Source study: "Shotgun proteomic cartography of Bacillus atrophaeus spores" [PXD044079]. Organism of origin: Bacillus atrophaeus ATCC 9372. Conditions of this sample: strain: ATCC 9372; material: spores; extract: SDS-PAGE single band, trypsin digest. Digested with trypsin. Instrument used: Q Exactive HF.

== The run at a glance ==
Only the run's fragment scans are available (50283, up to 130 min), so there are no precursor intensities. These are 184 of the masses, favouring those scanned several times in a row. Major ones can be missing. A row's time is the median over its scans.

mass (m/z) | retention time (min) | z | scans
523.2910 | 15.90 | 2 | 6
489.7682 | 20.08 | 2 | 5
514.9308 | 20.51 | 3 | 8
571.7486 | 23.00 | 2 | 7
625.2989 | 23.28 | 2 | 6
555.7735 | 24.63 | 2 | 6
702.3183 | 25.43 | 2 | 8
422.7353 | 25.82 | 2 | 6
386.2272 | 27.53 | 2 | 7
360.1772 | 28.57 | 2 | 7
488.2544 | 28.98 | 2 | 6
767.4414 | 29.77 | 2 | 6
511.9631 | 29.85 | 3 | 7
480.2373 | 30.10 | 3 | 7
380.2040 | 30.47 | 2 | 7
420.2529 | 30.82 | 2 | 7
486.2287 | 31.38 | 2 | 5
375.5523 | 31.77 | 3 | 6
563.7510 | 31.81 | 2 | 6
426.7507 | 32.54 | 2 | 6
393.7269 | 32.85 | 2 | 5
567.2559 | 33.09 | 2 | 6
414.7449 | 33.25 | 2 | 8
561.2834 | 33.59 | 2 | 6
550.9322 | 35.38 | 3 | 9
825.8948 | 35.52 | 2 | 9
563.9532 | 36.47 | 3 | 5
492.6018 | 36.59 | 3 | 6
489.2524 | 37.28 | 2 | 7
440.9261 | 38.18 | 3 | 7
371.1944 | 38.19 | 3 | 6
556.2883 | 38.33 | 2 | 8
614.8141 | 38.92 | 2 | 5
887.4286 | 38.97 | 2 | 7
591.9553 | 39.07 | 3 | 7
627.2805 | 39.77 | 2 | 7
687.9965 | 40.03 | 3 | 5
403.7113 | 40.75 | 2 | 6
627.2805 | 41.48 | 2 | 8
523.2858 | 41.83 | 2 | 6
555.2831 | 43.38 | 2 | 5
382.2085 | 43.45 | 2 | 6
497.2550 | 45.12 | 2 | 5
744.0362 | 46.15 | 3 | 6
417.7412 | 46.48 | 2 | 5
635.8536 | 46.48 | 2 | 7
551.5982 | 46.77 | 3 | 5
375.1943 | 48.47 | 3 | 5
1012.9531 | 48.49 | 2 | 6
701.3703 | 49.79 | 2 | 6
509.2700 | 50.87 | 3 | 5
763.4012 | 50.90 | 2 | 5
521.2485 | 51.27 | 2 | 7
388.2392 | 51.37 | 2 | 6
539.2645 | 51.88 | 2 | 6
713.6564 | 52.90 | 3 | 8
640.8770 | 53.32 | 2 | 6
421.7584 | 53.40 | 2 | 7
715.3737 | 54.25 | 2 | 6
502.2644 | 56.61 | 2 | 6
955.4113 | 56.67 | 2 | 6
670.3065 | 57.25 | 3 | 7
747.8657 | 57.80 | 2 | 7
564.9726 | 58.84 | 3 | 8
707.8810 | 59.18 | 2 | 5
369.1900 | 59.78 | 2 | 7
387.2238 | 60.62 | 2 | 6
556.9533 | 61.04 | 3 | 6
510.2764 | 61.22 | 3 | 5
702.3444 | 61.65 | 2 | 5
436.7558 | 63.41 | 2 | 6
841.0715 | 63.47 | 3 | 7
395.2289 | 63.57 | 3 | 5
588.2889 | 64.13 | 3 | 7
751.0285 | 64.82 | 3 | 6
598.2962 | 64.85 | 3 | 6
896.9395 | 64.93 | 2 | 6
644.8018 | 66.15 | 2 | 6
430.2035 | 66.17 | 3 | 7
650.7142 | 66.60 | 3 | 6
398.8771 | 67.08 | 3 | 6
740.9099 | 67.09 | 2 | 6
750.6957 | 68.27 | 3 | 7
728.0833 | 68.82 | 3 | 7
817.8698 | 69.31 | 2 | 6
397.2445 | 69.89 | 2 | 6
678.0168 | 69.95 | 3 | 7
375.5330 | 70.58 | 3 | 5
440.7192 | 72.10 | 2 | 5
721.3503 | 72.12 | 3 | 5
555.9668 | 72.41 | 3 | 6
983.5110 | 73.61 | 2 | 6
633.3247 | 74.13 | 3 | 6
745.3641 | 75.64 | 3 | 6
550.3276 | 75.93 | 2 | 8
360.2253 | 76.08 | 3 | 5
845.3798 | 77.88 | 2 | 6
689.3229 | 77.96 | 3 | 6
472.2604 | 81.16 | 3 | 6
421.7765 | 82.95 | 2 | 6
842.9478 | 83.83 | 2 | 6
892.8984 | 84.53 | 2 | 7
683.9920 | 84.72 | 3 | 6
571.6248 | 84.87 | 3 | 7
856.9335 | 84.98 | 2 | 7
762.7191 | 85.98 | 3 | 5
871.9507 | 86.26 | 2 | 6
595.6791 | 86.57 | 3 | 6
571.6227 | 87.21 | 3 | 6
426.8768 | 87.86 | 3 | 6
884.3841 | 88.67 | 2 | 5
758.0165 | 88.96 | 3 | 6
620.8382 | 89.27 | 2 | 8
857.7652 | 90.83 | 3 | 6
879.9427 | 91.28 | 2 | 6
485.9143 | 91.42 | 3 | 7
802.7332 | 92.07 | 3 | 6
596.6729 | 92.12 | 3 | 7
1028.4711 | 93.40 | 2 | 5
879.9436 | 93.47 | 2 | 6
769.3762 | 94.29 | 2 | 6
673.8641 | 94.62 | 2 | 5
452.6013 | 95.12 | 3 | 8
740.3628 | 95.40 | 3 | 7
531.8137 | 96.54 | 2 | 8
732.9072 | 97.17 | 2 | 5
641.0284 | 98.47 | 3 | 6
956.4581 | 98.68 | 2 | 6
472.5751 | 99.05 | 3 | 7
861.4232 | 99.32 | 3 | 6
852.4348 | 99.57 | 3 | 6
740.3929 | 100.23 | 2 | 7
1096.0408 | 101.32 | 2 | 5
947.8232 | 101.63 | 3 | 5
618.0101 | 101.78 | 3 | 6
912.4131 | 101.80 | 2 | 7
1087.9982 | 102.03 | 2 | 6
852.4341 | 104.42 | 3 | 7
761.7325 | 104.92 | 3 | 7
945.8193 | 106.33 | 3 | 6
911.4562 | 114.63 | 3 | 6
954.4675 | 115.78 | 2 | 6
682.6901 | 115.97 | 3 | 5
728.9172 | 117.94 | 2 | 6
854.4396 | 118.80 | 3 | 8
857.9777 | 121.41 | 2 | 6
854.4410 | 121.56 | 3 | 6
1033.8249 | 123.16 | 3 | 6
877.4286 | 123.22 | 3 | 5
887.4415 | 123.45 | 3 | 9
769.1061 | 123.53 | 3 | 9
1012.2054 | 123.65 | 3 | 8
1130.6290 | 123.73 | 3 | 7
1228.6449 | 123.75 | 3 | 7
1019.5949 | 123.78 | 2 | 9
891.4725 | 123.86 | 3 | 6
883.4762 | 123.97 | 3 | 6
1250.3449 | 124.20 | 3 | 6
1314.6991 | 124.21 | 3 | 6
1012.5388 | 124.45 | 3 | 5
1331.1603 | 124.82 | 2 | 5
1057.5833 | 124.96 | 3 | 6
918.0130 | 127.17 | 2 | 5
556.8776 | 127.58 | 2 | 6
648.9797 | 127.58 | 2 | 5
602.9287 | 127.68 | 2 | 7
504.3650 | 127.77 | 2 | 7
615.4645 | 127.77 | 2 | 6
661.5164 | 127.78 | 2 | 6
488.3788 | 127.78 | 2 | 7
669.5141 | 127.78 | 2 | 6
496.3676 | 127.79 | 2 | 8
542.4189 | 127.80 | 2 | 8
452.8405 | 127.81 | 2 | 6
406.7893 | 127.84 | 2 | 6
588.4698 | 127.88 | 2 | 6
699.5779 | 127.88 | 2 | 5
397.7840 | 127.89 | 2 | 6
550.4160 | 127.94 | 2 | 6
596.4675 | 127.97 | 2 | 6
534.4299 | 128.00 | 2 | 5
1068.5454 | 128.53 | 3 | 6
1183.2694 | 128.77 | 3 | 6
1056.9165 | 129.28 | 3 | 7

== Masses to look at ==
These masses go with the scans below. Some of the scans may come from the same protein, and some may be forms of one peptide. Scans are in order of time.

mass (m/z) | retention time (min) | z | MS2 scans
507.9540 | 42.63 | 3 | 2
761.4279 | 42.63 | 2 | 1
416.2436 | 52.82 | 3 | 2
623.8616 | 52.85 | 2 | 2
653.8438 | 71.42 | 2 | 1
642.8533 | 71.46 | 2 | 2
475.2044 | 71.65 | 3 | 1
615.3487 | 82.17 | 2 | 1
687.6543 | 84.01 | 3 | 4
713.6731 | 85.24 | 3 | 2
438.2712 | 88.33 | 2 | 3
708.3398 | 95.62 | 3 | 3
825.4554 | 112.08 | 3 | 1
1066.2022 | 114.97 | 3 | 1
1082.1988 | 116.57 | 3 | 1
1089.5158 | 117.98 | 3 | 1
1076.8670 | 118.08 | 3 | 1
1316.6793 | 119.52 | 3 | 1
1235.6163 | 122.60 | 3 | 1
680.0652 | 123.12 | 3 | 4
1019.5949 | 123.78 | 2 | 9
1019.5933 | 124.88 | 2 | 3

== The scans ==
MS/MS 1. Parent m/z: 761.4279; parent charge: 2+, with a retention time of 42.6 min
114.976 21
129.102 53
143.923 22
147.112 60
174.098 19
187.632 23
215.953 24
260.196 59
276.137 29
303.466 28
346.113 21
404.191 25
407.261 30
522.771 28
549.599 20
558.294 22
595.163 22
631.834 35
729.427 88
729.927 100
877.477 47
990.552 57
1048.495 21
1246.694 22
Fragment ions: {"729.927": "precursor-CH4SO^2 M+1", "729.427": "precursor-CH4SO^2", "147.112": "y1", "260.196": "y2", "990.552": "y9", "129.102": "y1-H2O", "877.477": "y8", "631.834": "b11^2", "407.261": "y3", "276.137": "b2", "522.771": "b9^2", "404.191": "b3", "1246.694": "y11", "558.294": "b10^2"}
Proposed sequence: M(ox)KQKIEQAAAFIK
Match probability: 0.99
From: Purine nucleoside phosphorylase (BATR1942_10025, A0ABN3ZAJ5)

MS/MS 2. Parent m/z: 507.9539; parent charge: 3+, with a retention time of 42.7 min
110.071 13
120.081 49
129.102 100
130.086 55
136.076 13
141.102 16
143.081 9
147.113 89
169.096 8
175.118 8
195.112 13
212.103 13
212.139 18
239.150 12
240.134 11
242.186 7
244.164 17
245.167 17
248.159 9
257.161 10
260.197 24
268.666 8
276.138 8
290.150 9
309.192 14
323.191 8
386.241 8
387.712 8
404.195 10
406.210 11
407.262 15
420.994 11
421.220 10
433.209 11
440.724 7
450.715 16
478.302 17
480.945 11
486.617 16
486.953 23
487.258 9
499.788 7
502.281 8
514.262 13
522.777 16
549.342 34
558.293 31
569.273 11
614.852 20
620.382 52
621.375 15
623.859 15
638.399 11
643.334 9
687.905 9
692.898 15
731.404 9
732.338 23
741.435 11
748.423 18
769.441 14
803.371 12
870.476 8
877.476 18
The same neutral mass as scan 1, at another charge and at about the same time. Recurring here: that scan's b2, b3, b9^2, b10^2, y1, y2, y3 and y8.
Fragment ions: {"129.102": "y1-H2O", "147.113": "y1", "130.086": "y1-NH3", "620.382": "y6", "120.081": "immonium F", "549.342": "y5", "558.293": "b10^2", "260.197": "y2", "486.953": "precursor-CH4SO^3 M+1", "614.852": "y11-H2O^2", "212.139": "b2-CH4SO", "877.476": "y8", "748.423": "y7", "478.302": "y4", "486.617": "precursor-CH4SO^3", "522.777": "b9^2", "407.262": "y3", "623.859": "y11^2", "514.262": "b9-NH3^2", "404.195": "b3", "257.161": "int(KQ)", "687.905": "y12^2", "290.150": "int(AAF)", "731.404": "y7-NH3", "487.258": "b8^2", "143.081": "int(AA)", "387.712": "b6^2", "276.138": "b2", "502.281": "precursor-NH3^3", "323.191": "b5^2", "242.186": "y2-H2O"}
Proposed sequence: M(ox)KQKIEQAAAFIK
Match probability: 0.99
From: Purine nucleoside phosphorylase (BATR1942_10025, A0ABN3ZAJ5)

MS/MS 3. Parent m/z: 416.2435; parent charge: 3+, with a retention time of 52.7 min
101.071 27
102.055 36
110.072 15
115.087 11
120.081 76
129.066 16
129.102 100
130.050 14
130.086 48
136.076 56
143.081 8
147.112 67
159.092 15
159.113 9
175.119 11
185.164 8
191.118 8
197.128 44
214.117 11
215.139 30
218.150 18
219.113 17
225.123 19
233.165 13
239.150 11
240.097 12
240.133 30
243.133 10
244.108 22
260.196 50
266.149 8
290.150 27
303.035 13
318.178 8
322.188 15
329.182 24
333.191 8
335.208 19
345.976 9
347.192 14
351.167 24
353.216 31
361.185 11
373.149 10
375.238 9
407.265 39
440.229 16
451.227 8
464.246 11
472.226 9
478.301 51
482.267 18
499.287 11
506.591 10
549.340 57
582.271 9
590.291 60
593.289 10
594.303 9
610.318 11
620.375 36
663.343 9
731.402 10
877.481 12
Relative to scan 2, this peptide measures about 275.13 Da lighter. Shared peaks include scan 2's y1, y2, y3, y4, y5, y6 and y8.
Fragment ions: {"129.102": "y1-H2O", "120.081": "b2-H2O^2", "147.112": "y1", "549.340": "y5", "478.301": "y4", "260.196": "y2", "130.086": "y1-NH3", "407.265": "y3", "620.375": "y6", "102.055": "immonium E", "353.216": "b3-NH3", "240.133": "b2-NH3", "215.139": "int(IE-CO)", "101.071": "a1", "290.150": "int(AAF)", "225.123": "int(IE-H2O)", "219.113": "int(AF)", "877.481": "y8", "115.087": "int(AA-CO)", "361.185": "int(AAAF)", "610.318": "b5-NH3", "239.150": "b2-H2O", "499.287": "b4", "214.117": "int(AAA)", "731.402": "y7-NH3", "243.133": "int(IE)", "143.081": "int(AA)", "191.118": "int(AF-CO)"}
Proposed sequence: QKIEQAAAFIK
Match probability: 0.99
From: Purine nucleoside phosphorylase (BATR1942_10025, A0ABN3ZAJ5)

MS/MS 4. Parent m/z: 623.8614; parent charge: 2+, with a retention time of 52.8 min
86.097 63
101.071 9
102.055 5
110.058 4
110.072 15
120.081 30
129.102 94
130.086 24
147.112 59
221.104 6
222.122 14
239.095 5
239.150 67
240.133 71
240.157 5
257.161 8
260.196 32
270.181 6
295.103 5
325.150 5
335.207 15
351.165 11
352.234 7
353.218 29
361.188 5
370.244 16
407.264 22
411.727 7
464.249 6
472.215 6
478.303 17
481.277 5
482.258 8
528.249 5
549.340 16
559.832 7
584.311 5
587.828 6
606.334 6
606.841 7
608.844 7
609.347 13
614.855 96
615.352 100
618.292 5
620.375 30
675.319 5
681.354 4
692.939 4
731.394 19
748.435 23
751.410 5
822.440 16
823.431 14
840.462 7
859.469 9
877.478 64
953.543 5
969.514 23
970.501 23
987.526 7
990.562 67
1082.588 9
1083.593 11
Same neutral mass as scan 3, at another charge and at about the same time. Shared peaks include that scan's y1, y2, y3, y4, y5, y6 and y8.
Fragment ions: {"615.352": "precursor-NH3^2", "614.855": "precursor-H2O^2", "129.102": "y1-H2O", "240.133": "b2-NH3", "239.150": "b2-H2O", "990.562": "y9", "877.478": "y8", "86.097": "immonium L/I", "147.112": "y1", "260.196": "y2", "620.375": "y6", "120.081": "immonium F", "353.218": "b3-NH3", "130.086": "y1-NH3", "970.501": "b9-NH3", "969.514": "b9-H2O", "748.435": "y7", "407.264": "y3", "478.303": "y4", "370.244": "b3", "822.440": "b8-H2O", "549.340": "y5", "823.431": "b8-NH3", "1083.593": "b10-NH3", "859.469": "y8-H2O", "101.071": "a1", "482.258": "b4-NH3", "257.161": "b2", "559.832": "y10^2", "352.234": "b3-H2O", "411.727": "b8-H2O^2", "840.462": "b8", "987.526": "b9", "102.055": "immonium E", "481.277": "b4-H2O", "751.410": "b7-H2O", "361.188": "int(AAAF)", "681.354": "b6-NH3"}
Proposed sequence: QKIEQAAAFIK
Match probability: 0.99
From: Purine nucleoside phosphorylase (BATR1942_10025, A0ABN3ZAJ5)

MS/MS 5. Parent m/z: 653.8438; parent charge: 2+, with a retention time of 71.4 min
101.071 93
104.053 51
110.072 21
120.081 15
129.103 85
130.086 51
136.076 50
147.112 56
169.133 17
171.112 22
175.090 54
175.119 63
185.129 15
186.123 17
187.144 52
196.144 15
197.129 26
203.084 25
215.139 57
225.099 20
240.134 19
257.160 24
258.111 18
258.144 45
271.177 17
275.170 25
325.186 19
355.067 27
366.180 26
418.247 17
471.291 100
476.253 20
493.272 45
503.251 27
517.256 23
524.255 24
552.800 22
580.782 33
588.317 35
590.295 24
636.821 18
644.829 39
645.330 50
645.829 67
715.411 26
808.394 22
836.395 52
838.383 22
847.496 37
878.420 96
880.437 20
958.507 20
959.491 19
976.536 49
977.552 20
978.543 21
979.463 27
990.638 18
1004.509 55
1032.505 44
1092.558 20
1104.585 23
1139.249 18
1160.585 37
Fragment ions: {"471.291": "y4", "101.071": "immonium Q", "129.103": "y1-H2O", "645.829": "precursor-NH3^2 M+1", "147.112": "y1", "1004.509": "a9", "175.090": "a2", "836.395": "b7", "104.053": "immonium M", "130.086": "y1-NH3", "645.330": "precursor-NH3^2", "976.536": "y8", "258.144": "y2-NH3", "1032.505": "b9", "644.829": "precursor-H2O^2", "1160.585": "b10", "588.317": "y10^2", "275.170": "y2", "203.084": "b2", "257.160": "y2-H2O", "1104.585": "y9", "552.800": "y9^2", "808.394": "a7", "325.186": "int(PVQ)"}
Proposed sequence: MAQELQIPVQK + a sodium ion in place of a proton (+21.982 Da) (site open)
Match probability: 0.90
From: Purine nucleoside phosphorylase (BATR1942_10025, A0ABN3ZAJ5)

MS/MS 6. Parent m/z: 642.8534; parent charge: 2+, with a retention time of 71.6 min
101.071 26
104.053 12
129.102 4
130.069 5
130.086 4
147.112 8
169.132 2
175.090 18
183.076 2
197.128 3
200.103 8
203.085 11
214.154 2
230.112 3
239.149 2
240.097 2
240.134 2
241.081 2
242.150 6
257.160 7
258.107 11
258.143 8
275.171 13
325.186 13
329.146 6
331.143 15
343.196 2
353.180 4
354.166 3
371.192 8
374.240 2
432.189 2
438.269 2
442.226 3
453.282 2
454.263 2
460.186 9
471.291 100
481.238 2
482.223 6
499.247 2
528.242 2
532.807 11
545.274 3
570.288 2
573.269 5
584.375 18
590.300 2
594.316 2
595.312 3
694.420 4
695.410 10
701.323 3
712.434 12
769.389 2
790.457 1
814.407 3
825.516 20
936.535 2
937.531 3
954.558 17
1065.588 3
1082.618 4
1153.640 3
Compared with scan 5, this peptide measures about 21.98 Da lighter. The peaks in common include that scan's b2, y1, y2 and y4. Shifted by that mass: scan 5's b7 to 814.407, y8 to 954.558, y9 to 1082.618.
Fragment ions: {"471.291": "y4", "101.071": "immonium Q", "825.516": "y7", "175.090": "a2", "584.375": "y5", "954.558": "y8", "331.143": "b3", "275.171": "y2", "325.186": "int(PVQ)", "104.053": "immonium M", "712.434": "y6", "532.807": "y9-H2O^2", "203.085": "b2", "258.107": "int(QE)", "695.410": "y6-NH3", "460.186": "b4", "371.192": "int(QEL)", "147.112": "y1", "258.143": "y2-NH3", "200.103": "int(AQ)", "257.160": "y2-H2O", "242.150": "int(LQ)", "329.146": "int(AQE)", "573.269": "b5", "1082.618": "y9", "353.180": "int(QEL-H2O)", "129.102": "y1-H2O", "130.086": "y1-NH3", "1065.588": "y9-NH3", "701.323": "b6", "197.128": "int(PV)", "545.274": "a5", "814.407": "b7", "442.226": "int(AQEL)", "937.531": "y8-NH3", "230.112": "int(QE-CO)", "454.263": "y4-NH3", "374.240": "y3", "453.282": "y4-H2O", "240.097": "int(QE-H2O)", "499.247": "int(QELQ)", "438.269": "int(QIPV)", "214.154": "int(LQ-CO)", "432.189": "a4", "169.132": "int(PV-CO)"}
Proposed sequence: MAQELQIPVQK
Match probability: 0.99
From: Purine nucleoside phosphorylase (BATR1942_10025, A0ABN3ZAJ5)

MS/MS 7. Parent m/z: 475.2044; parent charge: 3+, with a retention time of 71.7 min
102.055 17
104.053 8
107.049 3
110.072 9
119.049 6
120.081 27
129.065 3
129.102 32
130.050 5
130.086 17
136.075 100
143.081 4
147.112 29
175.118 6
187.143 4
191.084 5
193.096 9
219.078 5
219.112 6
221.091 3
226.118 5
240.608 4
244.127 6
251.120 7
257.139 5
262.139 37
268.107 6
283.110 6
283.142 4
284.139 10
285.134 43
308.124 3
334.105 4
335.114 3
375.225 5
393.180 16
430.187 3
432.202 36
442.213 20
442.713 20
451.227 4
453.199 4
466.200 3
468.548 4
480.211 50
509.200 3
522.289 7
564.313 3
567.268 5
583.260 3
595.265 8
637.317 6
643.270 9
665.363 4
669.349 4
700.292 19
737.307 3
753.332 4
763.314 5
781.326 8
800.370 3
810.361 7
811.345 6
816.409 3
Fragment ions: {"136.075": "immonium Y", "480.211": "y4", "285.134": "b2", "262.139": "y2", "432.202": "b3", "129.102": "y1-H2O", "147.112": "y1", "120.081": "immonium F", "700.292": "y6", "102.055": "immonium E", "130.086": "y1-NH3", "393.180": "y3", "110.072": "immonium H", "193.096": "int(GY-CO)", "643.270": "y5", "595.265": "b4", "781.326": "b6", "104.053": "immonium M", "244.127": "y2-H2O", "567.268": "a4", "191.084": "int(SM-CO)", "763.314": "b6-H2O", "257.139": "a2", "219.078": "int(SM)", "753.332": "a6", "334.105": "int(SMD)", "240.608": "y4^2", "221.091": "int(GY)", "308.124": "int(GYS)"}
Proposed sequence: FHFYEGYSMDK
Match probability: 0.99
From: Purine nucleoside phosphorylase (BATR1942_10025, A0ABN3ZAJ5)

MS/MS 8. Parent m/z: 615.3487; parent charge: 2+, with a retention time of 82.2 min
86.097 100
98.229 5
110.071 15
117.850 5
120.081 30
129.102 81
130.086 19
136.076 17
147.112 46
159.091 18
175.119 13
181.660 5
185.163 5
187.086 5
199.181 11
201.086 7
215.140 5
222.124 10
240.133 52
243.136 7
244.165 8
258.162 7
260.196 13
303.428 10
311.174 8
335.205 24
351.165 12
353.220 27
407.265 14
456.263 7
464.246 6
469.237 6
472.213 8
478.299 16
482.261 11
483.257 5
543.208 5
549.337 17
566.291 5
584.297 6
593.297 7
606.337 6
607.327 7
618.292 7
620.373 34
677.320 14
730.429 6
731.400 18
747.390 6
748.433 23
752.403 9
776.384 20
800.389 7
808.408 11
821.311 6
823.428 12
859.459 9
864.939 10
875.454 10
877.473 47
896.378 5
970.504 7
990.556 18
Against scan 4, this peptide measures about 17.03 Da lighter. Recurring here: scan 4's y2, y3, y4, y5, y6, y7, y8 and y9. Moved by the same mass: that scan's b2 to 240.133, b3 to 353.220, b8 to 823.428, b9 to 970.504.
Fragment ions: {"86.097": "immonium L/I", "129.102": "y1-H2O", "240.133": "b2", "877.473": "y8", "147.112": "y1", "620.373": "y6", "120.081": "immonium F", "353.220": "b3", "335.205": "b3-H2O", "748.433": "y7", "130.086": "y1-NH3", "990.556": "y9", "731.400": "y7-NH3", "549.337": "y5", "478.299": "y4", "407.265": "y3", "260.196": "y2", "823.428": "b8", "482.261": "b4", "222.124": "b2-H2O", "752.403": "b7", "859.459": "y8-H2O", "593.297": "b5-NH3", "970.504": "b9", "606.337": "precursor-H2O^2", "464.246": "b4-H2O"}
Proposed sequence: (pyro)-QKIEQAAAFIK
Match probability: 0.99
From: Purine nucleoside phosphorylase (BATR1942_10025, A0ABN3ZAJ5)
Likely interfering peptide: GIWVVGTDASAR, 2+, precursor 616.33. Ions: y1 175.119, b4 456.263, y7 677.320, y8 776.384, y9 875.454

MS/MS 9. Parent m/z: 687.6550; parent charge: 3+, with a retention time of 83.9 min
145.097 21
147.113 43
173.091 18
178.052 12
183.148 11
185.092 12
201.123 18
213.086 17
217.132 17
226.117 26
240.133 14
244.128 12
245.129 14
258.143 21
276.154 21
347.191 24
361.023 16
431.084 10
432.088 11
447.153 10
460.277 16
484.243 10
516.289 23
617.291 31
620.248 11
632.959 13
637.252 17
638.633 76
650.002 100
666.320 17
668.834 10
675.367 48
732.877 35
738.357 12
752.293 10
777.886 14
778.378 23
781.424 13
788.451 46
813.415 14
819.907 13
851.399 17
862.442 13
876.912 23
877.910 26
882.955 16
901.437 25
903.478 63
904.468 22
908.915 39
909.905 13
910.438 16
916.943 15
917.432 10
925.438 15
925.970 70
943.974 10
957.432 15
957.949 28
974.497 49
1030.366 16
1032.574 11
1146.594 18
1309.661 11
Fragment ions: {"638.633": "y17^3", "903.478": "y8", "675.367": "y6", "788.451": "y7", "147.113": "y1", "908.915": "y16^2", "347.191": "y3", "516.289": "y9^2", "876.912": "y16-CH4SO^2", "276.154": "y2", "258.143": "y2-H2O", "1146.594": "y10", "851.399": "y15^2", "637.252": "b11^2", "666.320": "precursor-CH4SO^3", "217.132": "a2", "1030.366": "b9", "460.277": "y4", "957.432": "y17^2", "925.438": "y17-CH4SO^2", "777.886": "y14^2", "245.129": "b2", "1309.661": "y11", "752.293": "b7", "447.153": "int(PDM(ox)S)"}
Proposed sequence: FPDM(ox)SSAYDKDLSQLAEK
Match probability: 0.99
From: Purine nucleoside phosphorylase (BATR1942_10025, A0ABN3ZAJ5)

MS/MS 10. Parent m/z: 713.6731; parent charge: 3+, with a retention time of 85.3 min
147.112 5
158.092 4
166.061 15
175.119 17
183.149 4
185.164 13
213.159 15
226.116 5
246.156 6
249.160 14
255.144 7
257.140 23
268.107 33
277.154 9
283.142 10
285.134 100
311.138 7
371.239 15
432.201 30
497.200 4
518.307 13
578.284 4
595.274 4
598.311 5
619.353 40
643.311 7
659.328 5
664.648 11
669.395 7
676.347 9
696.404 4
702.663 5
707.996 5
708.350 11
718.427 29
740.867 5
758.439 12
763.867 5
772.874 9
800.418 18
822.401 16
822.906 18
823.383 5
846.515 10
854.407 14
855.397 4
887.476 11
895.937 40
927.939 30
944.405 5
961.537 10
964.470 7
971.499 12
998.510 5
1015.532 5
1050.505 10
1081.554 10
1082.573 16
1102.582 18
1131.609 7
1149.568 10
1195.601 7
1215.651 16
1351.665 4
Relative to scan 7, the neutral mass is about 715.41 Da heavier. Recurring here: that scan's b2, b3 and b4. Moved by the same mass, divided by the ion's charge: scan 7's y4 to 1195.601 (y10 here), y4^2 to 598.311 (y10^2 here).
Fragment ions: {"285.134": "b2", "619.353": "y5", "895.937": "y15-CH4SO^2", "927.939": "y15^2", "432.201": "b3", "718.427": "y6", "257.140": "a2", "822.906": "y14-CH4SO^2 M+1", "175.119": "y1", "822.401": "y14-CH4SO^2", "371.239": "y3", "854.407": "y14^2", "518.307": "y4", "664.648": "y16^3", "708.350": "y12^2", "283.142": "int(FY-CO)", "961.537": "y8", "846.515": "y7", "772.874": "y13^2", "311.138": "int(FY)", "1195.601": "y10", "1131.609": "y10-CH4SO", "944.405": "b7", "707.996": "precursor-NH3^3", "763.867": "y13-H2O^2", "598.311": "y10^2", "497.200": "int(FYEG)", "158.092": "y1-NH3", "595.274": "b4"}
Proposed sequence: FHFYEGYSM(ox)DKVTFPVR
Match probability: 0.99
From: Purine nucleoside phosphorylase (BATR1942_10025, A0ABN3ZAJ5)

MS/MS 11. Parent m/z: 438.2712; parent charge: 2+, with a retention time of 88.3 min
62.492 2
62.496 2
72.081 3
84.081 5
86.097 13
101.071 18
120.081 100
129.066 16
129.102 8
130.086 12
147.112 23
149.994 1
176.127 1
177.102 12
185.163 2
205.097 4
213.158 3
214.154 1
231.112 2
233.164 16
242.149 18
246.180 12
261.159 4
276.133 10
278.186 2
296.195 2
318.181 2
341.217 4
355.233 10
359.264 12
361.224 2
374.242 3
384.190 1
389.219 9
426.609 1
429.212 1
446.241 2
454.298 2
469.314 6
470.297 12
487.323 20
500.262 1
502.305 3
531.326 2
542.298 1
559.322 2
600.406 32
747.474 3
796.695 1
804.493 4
Fragment ions: {"120.081": "immonium F", "600.406": "y5", "147.112": "y1", "487.323": "y4", "242.149": "int(LQ)", "101.071": "a2", "233.164": "int(FL-CO)", "129.066": "b2", "86.097": "immonium L/I", "359.264": "y3", "246.180": "y2", "177.102": "int(GF-CO)", "130.086": "y1-NH3", "470.297": "y4-NH3", "276.133": "b3", "355.233": "int(LQL)", "389.219": "b4", "129.102": "y1-H2O", "469.314": "y4-H2O", "84.081": "immonium K-NH3", "804.493": "y7", "205.097": "int(GF)", "261.159": "int(FL)", "341.217": "int(QLV)", "72.081": "immonium V", "374.242": "y6^2", "747.474": "y6", "502.305": "int(FLQL)", "213.158": "int(LV)", "454.298": "int(LQLV)", "185.163": "int(LV-CO)", "318.181": "int(GFL)", "446.241": "int(GFLQ)", "361.224": "a4", "214.154": "int(LQ-CO)"}
Proposed sequence: AGFLQLVK
Match probability: 0.99
From: Purine nucleoside phosphorylase (BATR1942_10025, A0ABN3ZAJ5)

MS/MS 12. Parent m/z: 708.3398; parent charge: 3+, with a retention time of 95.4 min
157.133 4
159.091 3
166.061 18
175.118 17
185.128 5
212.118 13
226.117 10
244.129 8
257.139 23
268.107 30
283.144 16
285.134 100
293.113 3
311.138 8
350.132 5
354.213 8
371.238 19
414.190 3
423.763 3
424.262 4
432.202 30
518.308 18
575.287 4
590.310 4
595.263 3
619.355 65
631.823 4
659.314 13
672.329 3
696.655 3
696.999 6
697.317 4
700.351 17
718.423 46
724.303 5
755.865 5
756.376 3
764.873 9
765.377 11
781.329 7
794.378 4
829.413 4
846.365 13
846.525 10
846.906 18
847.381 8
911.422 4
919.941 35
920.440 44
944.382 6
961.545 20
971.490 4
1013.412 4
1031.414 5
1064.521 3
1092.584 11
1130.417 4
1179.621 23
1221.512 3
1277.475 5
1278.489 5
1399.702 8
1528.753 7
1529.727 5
Compared with scan 10, the neutral mass is about 16.00 Da lighter. Shared peaks include that scan's b4, y1, y3, y4, y5, y6, y7 and y8. Shifted by that mass, divided by the ion's charge: scan 10's y10 to 1179.621, y10^2 to 590.310, y12^2 to 700.351, y13^2 to 764.873, y15^2 to 919.941.
Fragment ions: {"285.134": "b2", "619.355": "y5", "718.423": "y6", "920.440": "y15^2 M+1", "919.941": "y15^2", "432.202": "b3", "257.139": "a2", "1179.621": "y10", "961.545": "y8", "371.238": "y3", "518.308": "y4", "700.351": "y12^2", "175.118": "y1", "283.144": "int(FY-CO)", "659.314": "y16^3", "765.377": "y13^2 M+1", "1092.584": "y9", "846.525": "y7", "764.873": "y13^2", "1399.702": "y12", "244.129": "int(DK)", "311.138": "int(FY)", "354.213": "y3-NH3", "781.329": "b6", "1528.753": "y13", "944.382": "b7", "1278.489": "b10 M+1", "1031.414": "b8", "755.865": "y13-H2O^2", "724.303": "b5", "1277.475": "b10", "350.132": "int(YEG)", "424.262": "y7^2 M+1", "911.422": "y15-NH3^2", "590.310": "y10^2", "1013.412": "b8-H2O", "293.113": "int(YE)", "423.763": "y7^2", "595.263": "b4", "414.190": "b3-H2O"}
Proposed sequence: FHFYEGYSMDKVTFPVR
Match probability: 0.99
From: Purine nucleoside phosphorylase (BATR1942_10025, A0ABN3ZAJ5)

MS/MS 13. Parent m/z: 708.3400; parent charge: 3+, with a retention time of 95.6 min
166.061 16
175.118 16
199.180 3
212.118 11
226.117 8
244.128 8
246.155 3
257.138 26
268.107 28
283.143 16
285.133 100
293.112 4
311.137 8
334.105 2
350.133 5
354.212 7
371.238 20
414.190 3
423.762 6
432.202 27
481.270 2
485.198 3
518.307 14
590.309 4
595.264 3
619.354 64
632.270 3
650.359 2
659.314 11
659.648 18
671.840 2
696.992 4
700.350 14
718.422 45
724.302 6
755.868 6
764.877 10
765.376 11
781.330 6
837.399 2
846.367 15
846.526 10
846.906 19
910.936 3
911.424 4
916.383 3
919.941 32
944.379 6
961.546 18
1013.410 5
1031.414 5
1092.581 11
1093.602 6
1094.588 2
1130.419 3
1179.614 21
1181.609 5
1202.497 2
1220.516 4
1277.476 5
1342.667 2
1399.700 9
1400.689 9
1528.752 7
Same precursor as scan 12 and at about the same time. Recurring here: that scan's y10, y10^2, y12, y12^2, y13, y13^2, y15^2 and y16^3.
Fragment ions: {"285.133": "b2", "619.354": "y5", "718.422": "y6", "919.941": "y15^2", "432.202": "b3", "257.138": "a2", "1179.614": "y10", "371.238": "y3", "659.648": "y16^3 M+1", "961.546": "y8", "283.143": "int(FY-CO)", "175.118": "y1", "518.307": "y4", "700.350": "y12^2", "659.314": "y16^3", "765.376": "y13^2 M+1", "1092.581": "y9", "846.526": "y7", "764.877": "y13^2", "1399.700": "y12", "311.137": "int(FY)", "244.128": "int(DK)", "1528.752": "y13", "354.212": "y3-NH3", "781.330": "b6", "755.868": "y13-H2O^2", "724.302": "b5", "423.762": "y7^2", "944.379": "b7", "350.133": "int(YEG)", "1013.410": "b8-H2O", "1031.414": "b8", "1277.476": "b10", "293.112": "int(YE)", "911.424": "y15-NH3^2", "590.309": "y10^2", "595.264": "b4", "414.190": "b3-H2O", "910.936": "y15-H2O^2", "481.270": "y8^2", "1342.667": "y11", "334.105": "int(SMD)", "671.840": "y11^2", "837.399": "y14-H2O^2"}
Proposed sequence: FHFYEGYSMDKVTFPVR
Match probability: 0.99
From: Purine nucleoside phosphorylase (BATR1942_10025, A0ABN3ZAJ5)

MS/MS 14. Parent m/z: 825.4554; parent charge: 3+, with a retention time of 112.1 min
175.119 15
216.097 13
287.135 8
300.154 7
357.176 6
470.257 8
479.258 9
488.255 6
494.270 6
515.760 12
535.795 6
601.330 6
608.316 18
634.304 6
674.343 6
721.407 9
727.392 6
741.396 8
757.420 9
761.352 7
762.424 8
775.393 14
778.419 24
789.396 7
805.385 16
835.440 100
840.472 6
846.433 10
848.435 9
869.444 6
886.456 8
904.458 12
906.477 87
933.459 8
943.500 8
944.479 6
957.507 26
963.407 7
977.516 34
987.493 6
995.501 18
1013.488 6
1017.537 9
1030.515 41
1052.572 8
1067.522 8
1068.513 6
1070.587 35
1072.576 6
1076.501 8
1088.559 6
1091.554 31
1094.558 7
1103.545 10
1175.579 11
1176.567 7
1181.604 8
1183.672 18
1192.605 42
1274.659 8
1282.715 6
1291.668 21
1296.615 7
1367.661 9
Fragment ions: {"835.440": "y8", "906.477": "y9", "1192.605": "y12", "1070.587": "b10", "977.516": "y10", "1091.554": "y11", "957.507": "b9", "778.419": "y7", "1291.668": "y13", "1183.672": "b11", "608.316": "y5", "175.119": "y1", "216.097": "int(TN)", "1175.579": "y12-NH3", "757.420": "b7", "479.258": "b9^2", "721.407": "y6", "1274.659": "y13-NH3", "287.135": "int(TNA)", "470.257": "b9-H2O^2", "886.456": "b8", "1052.572": "b10-H2O", "300.154": "int(ELG)", "535.795": "b10^2", "494.270": "y4", "869.444": "b8-NH3", "488.255": "b4", "601.330": "b5", "357.176": "int(GVEA)"}
Proposed sequence: VMKELGVEALIVTNAAGGINTAFR
Match probability: 0.99
From: Purine nucleoside phosphorylase (BATR1942_10025, A0ABN3ZAJ5)
Likely interfering peptide: LAAGEWIGAYALTEPSAGSDALNAK, 3+, precursor 826.08. Ions: b7 741.396, y8 775.393, y9 846.433, y10 933.459, y11 1030.515, b11 1103.545

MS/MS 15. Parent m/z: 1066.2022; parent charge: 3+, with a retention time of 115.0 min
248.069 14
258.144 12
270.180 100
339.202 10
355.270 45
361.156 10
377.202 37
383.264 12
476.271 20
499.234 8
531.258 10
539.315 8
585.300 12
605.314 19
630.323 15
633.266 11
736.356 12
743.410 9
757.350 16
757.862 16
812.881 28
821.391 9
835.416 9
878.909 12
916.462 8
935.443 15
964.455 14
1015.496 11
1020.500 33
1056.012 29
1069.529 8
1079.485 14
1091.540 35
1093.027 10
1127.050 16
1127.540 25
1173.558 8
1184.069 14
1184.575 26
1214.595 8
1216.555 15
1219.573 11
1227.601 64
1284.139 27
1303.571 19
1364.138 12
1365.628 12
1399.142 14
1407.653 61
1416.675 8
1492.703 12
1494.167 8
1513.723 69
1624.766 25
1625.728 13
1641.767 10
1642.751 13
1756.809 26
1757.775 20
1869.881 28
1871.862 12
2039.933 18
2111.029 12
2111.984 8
Fragment ions: {"270.180": "b3", "1513.723": "y13", "1227.601": "y23^2", "1407.653": "y26^2", "355.270": "a4", "377.202": "y3", "1091.540": "y20^2", "1020.500": "y18^2", "1056.012": "y19^2", "1869.881": "y16", "812.881": "y14-NH3^2", "1284.139": "y24^2", "1756.809": "y15", "1184.575": "y22^2 M+1", "1624.766": "y14-NH3", "476.271": "y4", "605.314": "y5", "1303.571": "y11", "1127.050": "y21^2", "757.350": "y13^2", "935.443": "y16^2", "630.323": "b6", "1216.555": "y10", "248.069": "int(SC(cam))", "1399.142": "y26-NH3^2", "1079.485": "y9", "964.455": "y8", "1184.069": "y22^2", "258.144": "y2-H2O", "1364.138": "y25^2", "2111.029": "y19", "383.264": "b4", "878.909": "y15^2", "1492.703": "y28^2", "736.356": "y6", "339.202": "int(QPL)", "1641.767": "y14", "835.416": "y7", "821.391": "y14^2", "743.410": "b7", "1069.529": "b11-NH3", "1416.675": "y12"}
Proposed sequence: VLGISC(cam)ISNAAAGILDQPLSHDEVMEVTEK
Match probability: 0.99
From: Purine nucleoside phosphorylase (BATR1942_10025, A0ABN3ZAJ5)

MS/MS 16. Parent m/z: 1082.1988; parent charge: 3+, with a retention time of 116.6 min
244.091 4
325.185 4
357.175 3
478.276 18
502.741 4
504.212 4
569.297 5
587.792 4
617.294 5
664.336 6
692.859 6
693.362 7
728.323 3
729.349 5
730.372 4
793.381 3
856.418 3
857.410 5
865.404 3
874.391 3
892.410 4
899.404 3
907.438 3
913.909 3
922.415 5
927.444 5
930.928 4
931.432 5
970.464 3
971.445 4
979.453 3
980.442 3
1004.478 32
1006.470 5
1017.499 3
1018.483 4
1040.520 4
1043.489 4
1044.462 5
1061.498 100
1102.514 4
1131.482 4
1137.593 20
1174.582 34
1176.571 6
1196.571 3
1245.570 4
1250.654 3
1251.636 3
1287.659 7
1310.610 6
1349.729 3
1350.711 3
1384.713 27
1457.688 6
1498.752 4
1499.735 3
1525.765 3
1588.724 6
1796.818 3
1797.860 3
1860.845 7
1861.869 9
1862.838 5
Fragment ions: {"1061.498": "y10", "1174.582": "y11", "1004.478": "y9", "1384.713": "y13", "478.276": "y4", "693.362": "y13^2 M+1", "1287.659": "y12", "1860.845": "b17", "664.336": "y6", "692.859": "y13^2", "1588.724": "b14", "1310.610": "b12", "1457.688": "b13", "922.415": "b17-NH3^2", "617.294": "b6", "729.349": "b13^2", "931.432": "b17^2 M+1", "1044.462": "y10-NH3", "504.212": "b5", "244.091": "b3", "730.372": "b7", "1043.489": "y10-H2O", "325.185": "int(NPL)", "587.792": "y11^2", "930.928": "b17^2", "502.741": "y9^2", "1498.752": "y14", "979.453": "b18^2", "357.175": "b4", "907.438": "y8", "865.404": "b16-NH3^2", "1196.571": "b11", "970.464": "b18-H2O^2", "793.381": "y7"}
Proposed sequence: AGDLM(ox)IITDHINFMGTNPLIGPNEADFGVR
Match probability: 0.99
From: Purine nucleoside phosphorylase (BATR1942_10025, A0ABN3ZAJ5)

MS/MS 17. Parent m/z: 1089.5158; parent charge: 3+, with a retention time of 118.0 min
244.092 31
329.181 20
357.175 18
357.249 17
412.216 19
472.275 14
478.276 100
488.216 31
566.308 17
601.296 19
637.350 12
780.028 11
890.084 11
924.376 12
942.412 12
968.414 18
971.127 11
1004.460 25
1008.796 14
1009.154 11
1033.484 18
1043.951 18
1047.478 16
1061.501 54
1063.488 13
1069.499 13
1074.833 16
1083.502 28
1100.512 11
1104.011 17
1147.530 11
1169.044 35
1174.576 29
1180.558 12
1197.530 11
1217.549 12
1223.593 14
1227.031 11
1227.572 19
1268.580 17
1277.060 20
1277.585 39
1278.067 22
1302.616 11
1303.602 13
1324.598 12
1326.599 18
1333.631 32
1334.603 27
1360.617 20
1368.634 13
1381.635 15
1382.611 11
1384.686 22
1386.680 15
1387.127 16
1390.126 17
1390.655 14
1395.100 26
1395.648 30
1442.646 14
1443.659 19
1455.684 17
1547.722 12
Fragment ions: no ion series assigned
Proposed sequence: unknown

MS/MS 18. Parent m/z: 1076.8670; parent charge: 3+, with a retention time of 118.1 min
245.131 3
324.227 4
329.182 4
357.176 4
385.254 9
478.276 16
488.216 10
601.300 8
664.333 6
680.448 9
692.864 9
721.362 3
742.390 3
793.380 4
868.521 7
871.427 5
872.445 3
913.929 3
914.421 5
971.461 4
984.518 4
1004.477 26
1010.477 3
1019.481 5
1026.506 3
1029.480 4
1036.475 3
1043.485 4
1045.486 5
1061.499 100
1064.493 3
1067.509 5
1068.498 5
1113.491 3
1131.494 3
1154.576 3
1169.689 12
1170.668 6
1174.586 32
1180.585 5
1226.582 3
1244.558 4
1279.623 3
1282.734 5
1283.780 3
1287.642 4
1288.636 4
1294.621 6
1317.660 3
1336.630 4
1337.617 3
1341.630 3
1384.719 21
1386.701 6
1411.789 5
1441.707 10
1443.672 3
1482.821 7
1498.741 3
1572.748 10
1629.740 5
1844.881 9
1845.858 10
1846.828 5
Compared with scan 16, the neutral mass is about 16.00 Da lighter. Shared peaks include scan 16's y4, y6, y7, y9, y10, y11, y13 and y13^2. Shifted by that mass, divided by the ion's charge: that scan's b5 to 488.216, b6 to 601.300, b13 to 1441.707, b13^2 to 721.362, b14 to 1572.748.
Fragment ions: {"1061.499": "y10", "1174.586": "y11", "1004.477": "y9", "1384.719": "y13", "478.276": "y4", "488.216": "b5", "1441.707": "b13", "1572.748": "b14", "692.864": "y13^2", "1844.881": "b17", "601.300": "b6", "664.333": "y6", "914.421": "b17-NH3^2", "1019.481": "b19-NH3^2", "1067.509": "b10", "793.380": "y7", "971.461": "b18^2", "1043.485": "y10-H2O", "324.227": "int(PLI)", "329.182": "a4", "357.176": "b4", "913.929": "b17-H2O^2", "721.362": "b13^2", "245.131": "int(LM)"}
Proposed sequence: AGDLMIITDHINFMGTNPLIGPNEADFGVR
Match probability: 0.99
From: Purine nucleoside phosphorylase (BATR1942_10025, A0ABN3ZAJ5)

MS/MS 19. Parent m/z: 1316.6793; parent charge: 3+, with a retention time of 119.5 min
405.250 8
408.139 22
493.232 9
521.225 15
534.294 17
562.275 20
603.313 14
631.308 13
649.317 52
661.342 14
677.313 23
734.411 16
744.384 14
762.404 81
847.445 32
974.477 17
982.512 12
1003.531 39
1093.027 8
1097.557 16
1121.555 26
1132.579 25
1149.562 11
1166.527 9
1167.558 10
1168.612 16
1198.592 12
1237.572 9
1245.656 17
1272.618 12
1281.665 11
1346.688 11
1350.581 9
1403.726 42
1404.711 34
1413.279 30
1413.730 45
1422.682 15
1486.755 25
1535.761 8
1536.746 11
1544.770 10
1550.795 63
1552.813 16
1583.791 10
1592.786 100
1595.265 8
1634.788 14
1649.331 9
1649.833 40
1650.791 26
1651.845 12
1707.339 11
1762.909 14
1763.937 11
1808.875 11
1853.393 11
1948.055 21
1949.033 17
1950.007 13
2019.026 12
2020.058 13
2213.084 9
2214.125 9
Fragment ions: {"762.404": "b6", "1550.795": "y15", "649.317": "b5", "1413.730": "y28^2", "1403.726": "y14", "1649.833": "y32^2", "1003.531": "y10", "1404.711": "b12", "847.445": "y8", "1121.555": "b9", "1132.579": "y11", "408.139": "int(YED)", "562.275": "y5", "534.294": "b4", "974.477": "b8", "1245.656": "y12", "1949.033": "y19", "734.411": "a6", "521.225": "int(YEDI)", "744.384": "b6-H2O", "661.342": "y6", "631.308": "b5-H2O", "2020.058": "y20", "1272.618": "b23^2", "1346.688": "y13", "1707.339": "y33^2", "1149.562": "b21^2", "1853.393": "y35^2", "1544.770": "y30^2", "2214.125": "y22", "1535.761": "y30-H2O^2", "1093.027": "b20^2", "405.250": "b3"}
Proposed sequence: LKYEDIPDFPVSTVEGHAGQ(deam)LVFGTLEGVSVVAMQGR selected as M+1
Match probability: 0.90
From: Purine nucleoside phosphorylase (BATR1942_10025, A0ABN3ZAJ5)

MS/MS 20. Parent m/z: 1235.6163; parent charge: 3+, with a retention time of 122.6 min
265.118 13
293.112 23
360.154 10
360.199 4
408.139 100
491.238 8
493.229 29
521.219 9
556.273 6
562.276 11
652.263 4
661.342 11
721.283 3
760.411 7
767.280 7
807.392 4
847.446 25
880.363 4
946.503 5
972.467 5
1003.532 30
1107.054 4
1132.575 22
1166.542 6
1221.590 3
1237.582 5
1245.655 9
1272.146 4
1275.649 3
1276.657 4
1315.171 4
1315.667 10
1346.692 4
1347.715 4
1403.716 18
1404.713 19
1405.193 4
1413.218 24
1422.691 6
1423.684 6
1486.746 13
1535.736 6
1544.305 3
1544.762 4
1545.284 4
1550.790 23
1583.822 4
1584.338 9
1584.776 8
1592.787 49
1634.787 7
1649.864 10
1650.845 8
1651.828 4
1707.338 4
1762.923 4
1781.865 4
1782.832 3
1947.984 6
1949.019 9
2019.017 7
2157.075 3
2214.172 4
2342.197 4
Fragment ions: {"408.139": "b3", "1592.787": "y31^2", "1003.532": "y10", "493.229": "a4", "847.446": "y8", "1413.218": "y28^2", "293.112": "b2", "1550.790": "y15", "1132.575": "y11", "1404.713": "y28-NH3^2", "1403.716": "y14", "265.118": "a2", "1486.746": "y29^2", "562.276": "y5", "661.342": "y6", "1649.864": "y16", "360.154": "int(PDF)", "1315.667": "y26^2 M+1", "1245.655": "y12", "521.219": "b4", "491.238": "y4", "760.411": "y7", "556.273": "int(PDFPV)", "946.503": "y9", "1315.171": "y26^2", "1346.692": "y13", "2342.197": "y23", "880.363": "b7", "360.199": "y3", "1762.923": "y17", "1583.822": "y31-H2O^2", "1544.305": "y30^2", "1221.590": "b23-H2O^2"}
Proposed sequence: YEDIPDFPVSTVEGHAGQLVFGTLEGVSVVAMQGR
Match probability: 0.99
From: Purine nucleoside phosphorylase (BATR1942_10025, A0ABN3ZAJ5)

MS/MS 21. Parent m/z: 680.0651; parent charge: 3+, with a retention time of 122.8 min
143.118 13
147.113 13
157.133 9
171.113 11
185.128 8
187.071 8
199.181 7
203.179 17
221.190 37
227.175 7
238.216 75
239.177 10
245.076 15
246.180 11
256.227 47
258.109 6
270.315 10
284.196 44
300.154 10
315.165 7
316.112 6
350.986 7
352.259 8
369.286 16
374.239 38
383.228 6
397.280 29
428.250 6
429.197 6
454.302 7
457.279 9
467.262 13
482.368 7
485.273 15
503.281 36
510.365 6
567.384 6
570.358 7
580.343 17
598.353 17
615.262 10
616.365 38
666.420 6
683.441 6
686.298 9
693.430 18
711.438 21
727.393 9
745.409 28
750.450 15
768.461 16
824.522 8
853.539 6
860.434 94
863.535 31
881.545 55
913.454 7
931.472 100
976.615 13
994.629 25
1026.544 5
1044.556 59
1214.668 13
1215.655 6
Fragment ions: {"931.472": "y9", "860.434": "y8", "1044.556": "y10", "881.545": "b10", "284.196": "b3", "374.239": "y4", "616.365": "y6", "503.281": "y5", "863.535": "b10-H2O", "397.280": "b4", "745.409": "y7", "994.629": "b11", "711.438": "b8", "693.430": "b8-H2O", "598.353": "y6-H2O", "369.286": "a4", "245.076": "int(DE)", "485.273": "y5-H2O", "1214.668": "y12", "147.113": "y1", "976.615": "b11-H2O", "143.118": "a2", "246.180": "y2", "171.113": "b2", "300.154": "int(LAD)", "727.393": "y7-H2O", "157.133": "int(LA-CO)", "185.128": "int(LA)", "187.071": "int(AD)", "824.522": "b9", "482.368": "a5", "227.175": "int(LI)", "199.181": "int(LI-CO)", "315.165": "int(LGSG)", "913.454": "y9-H2O", "316.112": "int(ADE)", "429.197": "int(LADE)", "510.365": "b5", "258.109": "int(EGA)", "683.441": "a8", "567.384": "b6", "1026.544": "y10-H2O"}
Proposed sequence: IGLILGSGLGILADEIEGAVK
Match probability: 0.99
From: Purine nucleoside phosphorylase (BATR1942_10025, A0ABN3ZAJ5)

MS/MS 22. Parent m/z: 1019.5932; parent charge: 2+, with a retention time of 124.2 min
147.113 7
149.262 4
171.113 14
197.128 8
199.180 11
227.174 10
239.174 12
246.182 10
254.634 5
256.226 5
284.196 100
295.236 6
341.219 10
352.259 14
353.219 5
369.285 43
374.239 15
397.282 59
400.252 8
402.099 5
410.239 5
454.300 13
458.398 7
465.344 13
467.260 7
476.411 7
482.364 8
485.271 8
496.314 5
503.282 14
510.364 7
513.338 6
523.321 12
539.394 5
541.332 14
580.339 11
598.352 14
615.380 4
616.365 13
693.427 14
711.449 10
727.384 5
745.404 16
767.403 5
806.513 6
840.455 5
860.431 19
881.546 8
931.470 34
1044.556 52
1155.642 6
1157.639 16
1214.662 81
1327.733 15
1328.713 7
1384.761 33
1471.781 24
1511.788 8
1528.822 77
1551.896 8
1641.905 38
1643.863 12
The same neutral mass as scan 21, at another charge. The peaks in common include scan 21's y4, y5, y6, y7, y8, y9, y10 and y12.
Fragment ions: {"284.196": "b3", "1214.662": "y12", "1528.822": "y16", "397.282": "b4", "1044.556": "y10", "369.285": "a4", "1641.905": "y17", "931.470": "y9", "1384.761": "y14", "860.431": "y8", "1157.639": "y11", "745.404": "y7", "374.239": "y4", "1327.733": "y13", "171.113": "b2", "503.282": "y5", "693.427": "b8-H2O", "598.352": "y6-H2O", "616.365": "y6", "199.180": "int(LI-CO)", "246.182": "y2", "341.219": "int(GLGI)", "227.174": "int(LI)", "1511.788": "y16-NH3", "485.271": "y5-H2O", "881.546": "b10", "147.113": "y1", "510.364": "b5", "806.513": "b9-H2O"}
Proposed sequence: IGLILGSGLGILADEIEGAVK
Match probability: 0.99
From: Purine nucleoside phosphorylase (BATR1942_10025, A0ABN3ZAJ5)

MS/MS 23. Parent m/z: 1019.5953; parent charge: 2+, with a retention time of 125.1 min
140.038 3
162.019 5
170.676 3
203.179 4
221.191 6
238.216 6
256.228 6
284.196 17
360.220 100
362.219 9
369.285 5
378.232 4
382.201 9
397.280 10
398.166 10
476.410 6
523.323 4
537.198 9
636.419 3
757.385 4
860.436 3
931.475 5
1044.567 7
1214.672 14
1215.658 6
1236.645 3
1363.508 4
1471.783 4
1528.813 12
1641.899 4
The same neutral mass as scan 21, in a different charge state, but 2 min later. Recurring here: scan 21's b3, b4, y8, y9, y10 and y12.
Fragment ions: {"284.196": "b3", "1214.672": "y12", "1528.813": "y16", "397.280": "b4", "1044.567": "y10", "931.475": "y9", "369.285": "a4", "1641.899": "y17", "1471.783": "y15", "860.436": "y8", "636.419": "b7-H2O"}
Proposed sequence: IGLILGSGLGILADEIEGAVK
Match probability: 0.90
From: Purine nucleoside phosphorylase (BATR1942_10025, A0ABN3ZAJ5)

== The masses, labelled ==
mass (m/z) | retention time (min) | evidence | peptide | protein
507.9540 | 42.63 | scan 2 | M(ox)KQKIEQAAAFIK | Purine nucleoside phosphorylase (A0ABN3ZAJ5)
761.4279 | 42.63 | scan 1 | M(ox)KQKIEQAAAFIK | Purine nucleoside phosphorylase (A0ABN3ZAJ5)
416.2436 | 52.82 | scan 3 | QKIEQAAAFIK | Purine nucleoside phosphorylase (A0ABN3ZAJ5)
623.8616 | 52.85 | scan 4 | QKIEQAAAFIK | Purine nucleoside phosphorylase (A0ABN3ZAJ5)
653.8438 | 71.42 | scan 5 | MAQELQIPVQK with a sodium ion in place of a proton (+21.982 Da) (unlocalised) | Purine nucleoside phosphorylase (A0ABN3ZAJ5)
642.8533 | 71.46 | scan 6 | MAQELQIPVQK | Purine nucleoside phosphorylase (A0ABN3ZAJ5)
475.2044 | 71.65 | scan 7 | FHFYEGYSMDK | Purine nucleoside phosphorylase (A0ABN3ZAJ5)
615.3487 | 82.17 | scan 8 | (pyro)-QKIEQAAAFIK | Purine nucleoside phosphorylase (A0ABN3ZAJ5)
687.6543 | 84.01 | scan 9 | FPDM(ox)SSAYDKDLSQLAEK | Purine nucleoside phosphorylase (A0ABN3ZAJ5)
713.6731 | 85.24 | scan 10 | FHFYEGYSM(ox)DKVTFPVR | Purine nucleoside phosphorylase (A0ABN3ZAJ5)
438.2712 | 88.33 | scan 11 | AGFLQLVK | Purine nucleoside phosphorylase (A0ABN3ZAJ5)
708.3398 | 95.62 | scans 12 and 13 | FHFYEGYSMDKVTFPVR | Purine nucleoside phosphorylase (A0ABN3ZAJ5)
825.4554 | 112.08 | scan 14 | VMKELGVEALIVTNAAGGINTAFR | Purine nucleoside phosphorylase (A0ABN3ZAJ5)
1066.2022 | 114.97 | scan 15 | VLGISC(cam)ISNAAAGILDQPLSHDEVMEVTEK | Purine nucleoside phosphorylase (A0ABN3ZAJ5)
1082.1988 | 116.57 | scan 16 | AGDLM(ox)IITDHINFMGTNPLIGPNEADFGVR | Purine nucleoside phosphorylase (A0ABN3ZAJ5)
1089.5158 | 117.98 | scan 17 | unlabelled | -
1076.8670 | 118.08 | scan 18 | AGDLMIITDHINFMGTNPLIGPNEADFGVR | Purine nucleoside phosphorylase (A0ABN3ZAJ5)
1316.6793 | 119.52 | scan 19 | LKYEDIPDFPVSTVEGHAGQ(deam)LVFGTLEGVSVVAMQGR selected as M+1 | Purine nucleoside phosphorylase (A0ABN3ZAJ5)
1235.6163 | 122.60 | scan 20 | YEDIPDFPVSTVEGHAGQLVFGTLEGVSVVAMQGR | Purine nucleoside phosphorylase (A0ABN3ZAJ5)
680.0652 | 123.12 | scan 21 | IGLILGSGLGILADEIEGAVK | Purine nucleoside phosphorylase (A0ABN3ZAJ5)
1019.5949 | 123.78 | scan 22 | IGLILGSGLGILADEIEGAVK | Purine nucleoside phosphorylase (A0ABN3ZAJ5)
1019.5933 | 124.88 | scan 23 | IGLILGSGLGILADEIEGAVK | Purine nucleoside phosphorylase (A0ABN3ZAJ5)

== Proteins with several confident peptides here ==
- Scans 1, 2, 3, 4, 5, 6, 7, 8, 9, 10, 11, 12, 13, 14, 15, 16, 18, 19, 20, 21, 22 and 23: 13 peptides of Purine nucleoside phosphorylase (BATR1942_10025, A0ABN3ZAJ5). These scans cover residues 1-13, 22-179, 225-254 and 257-264 of its 271 residues.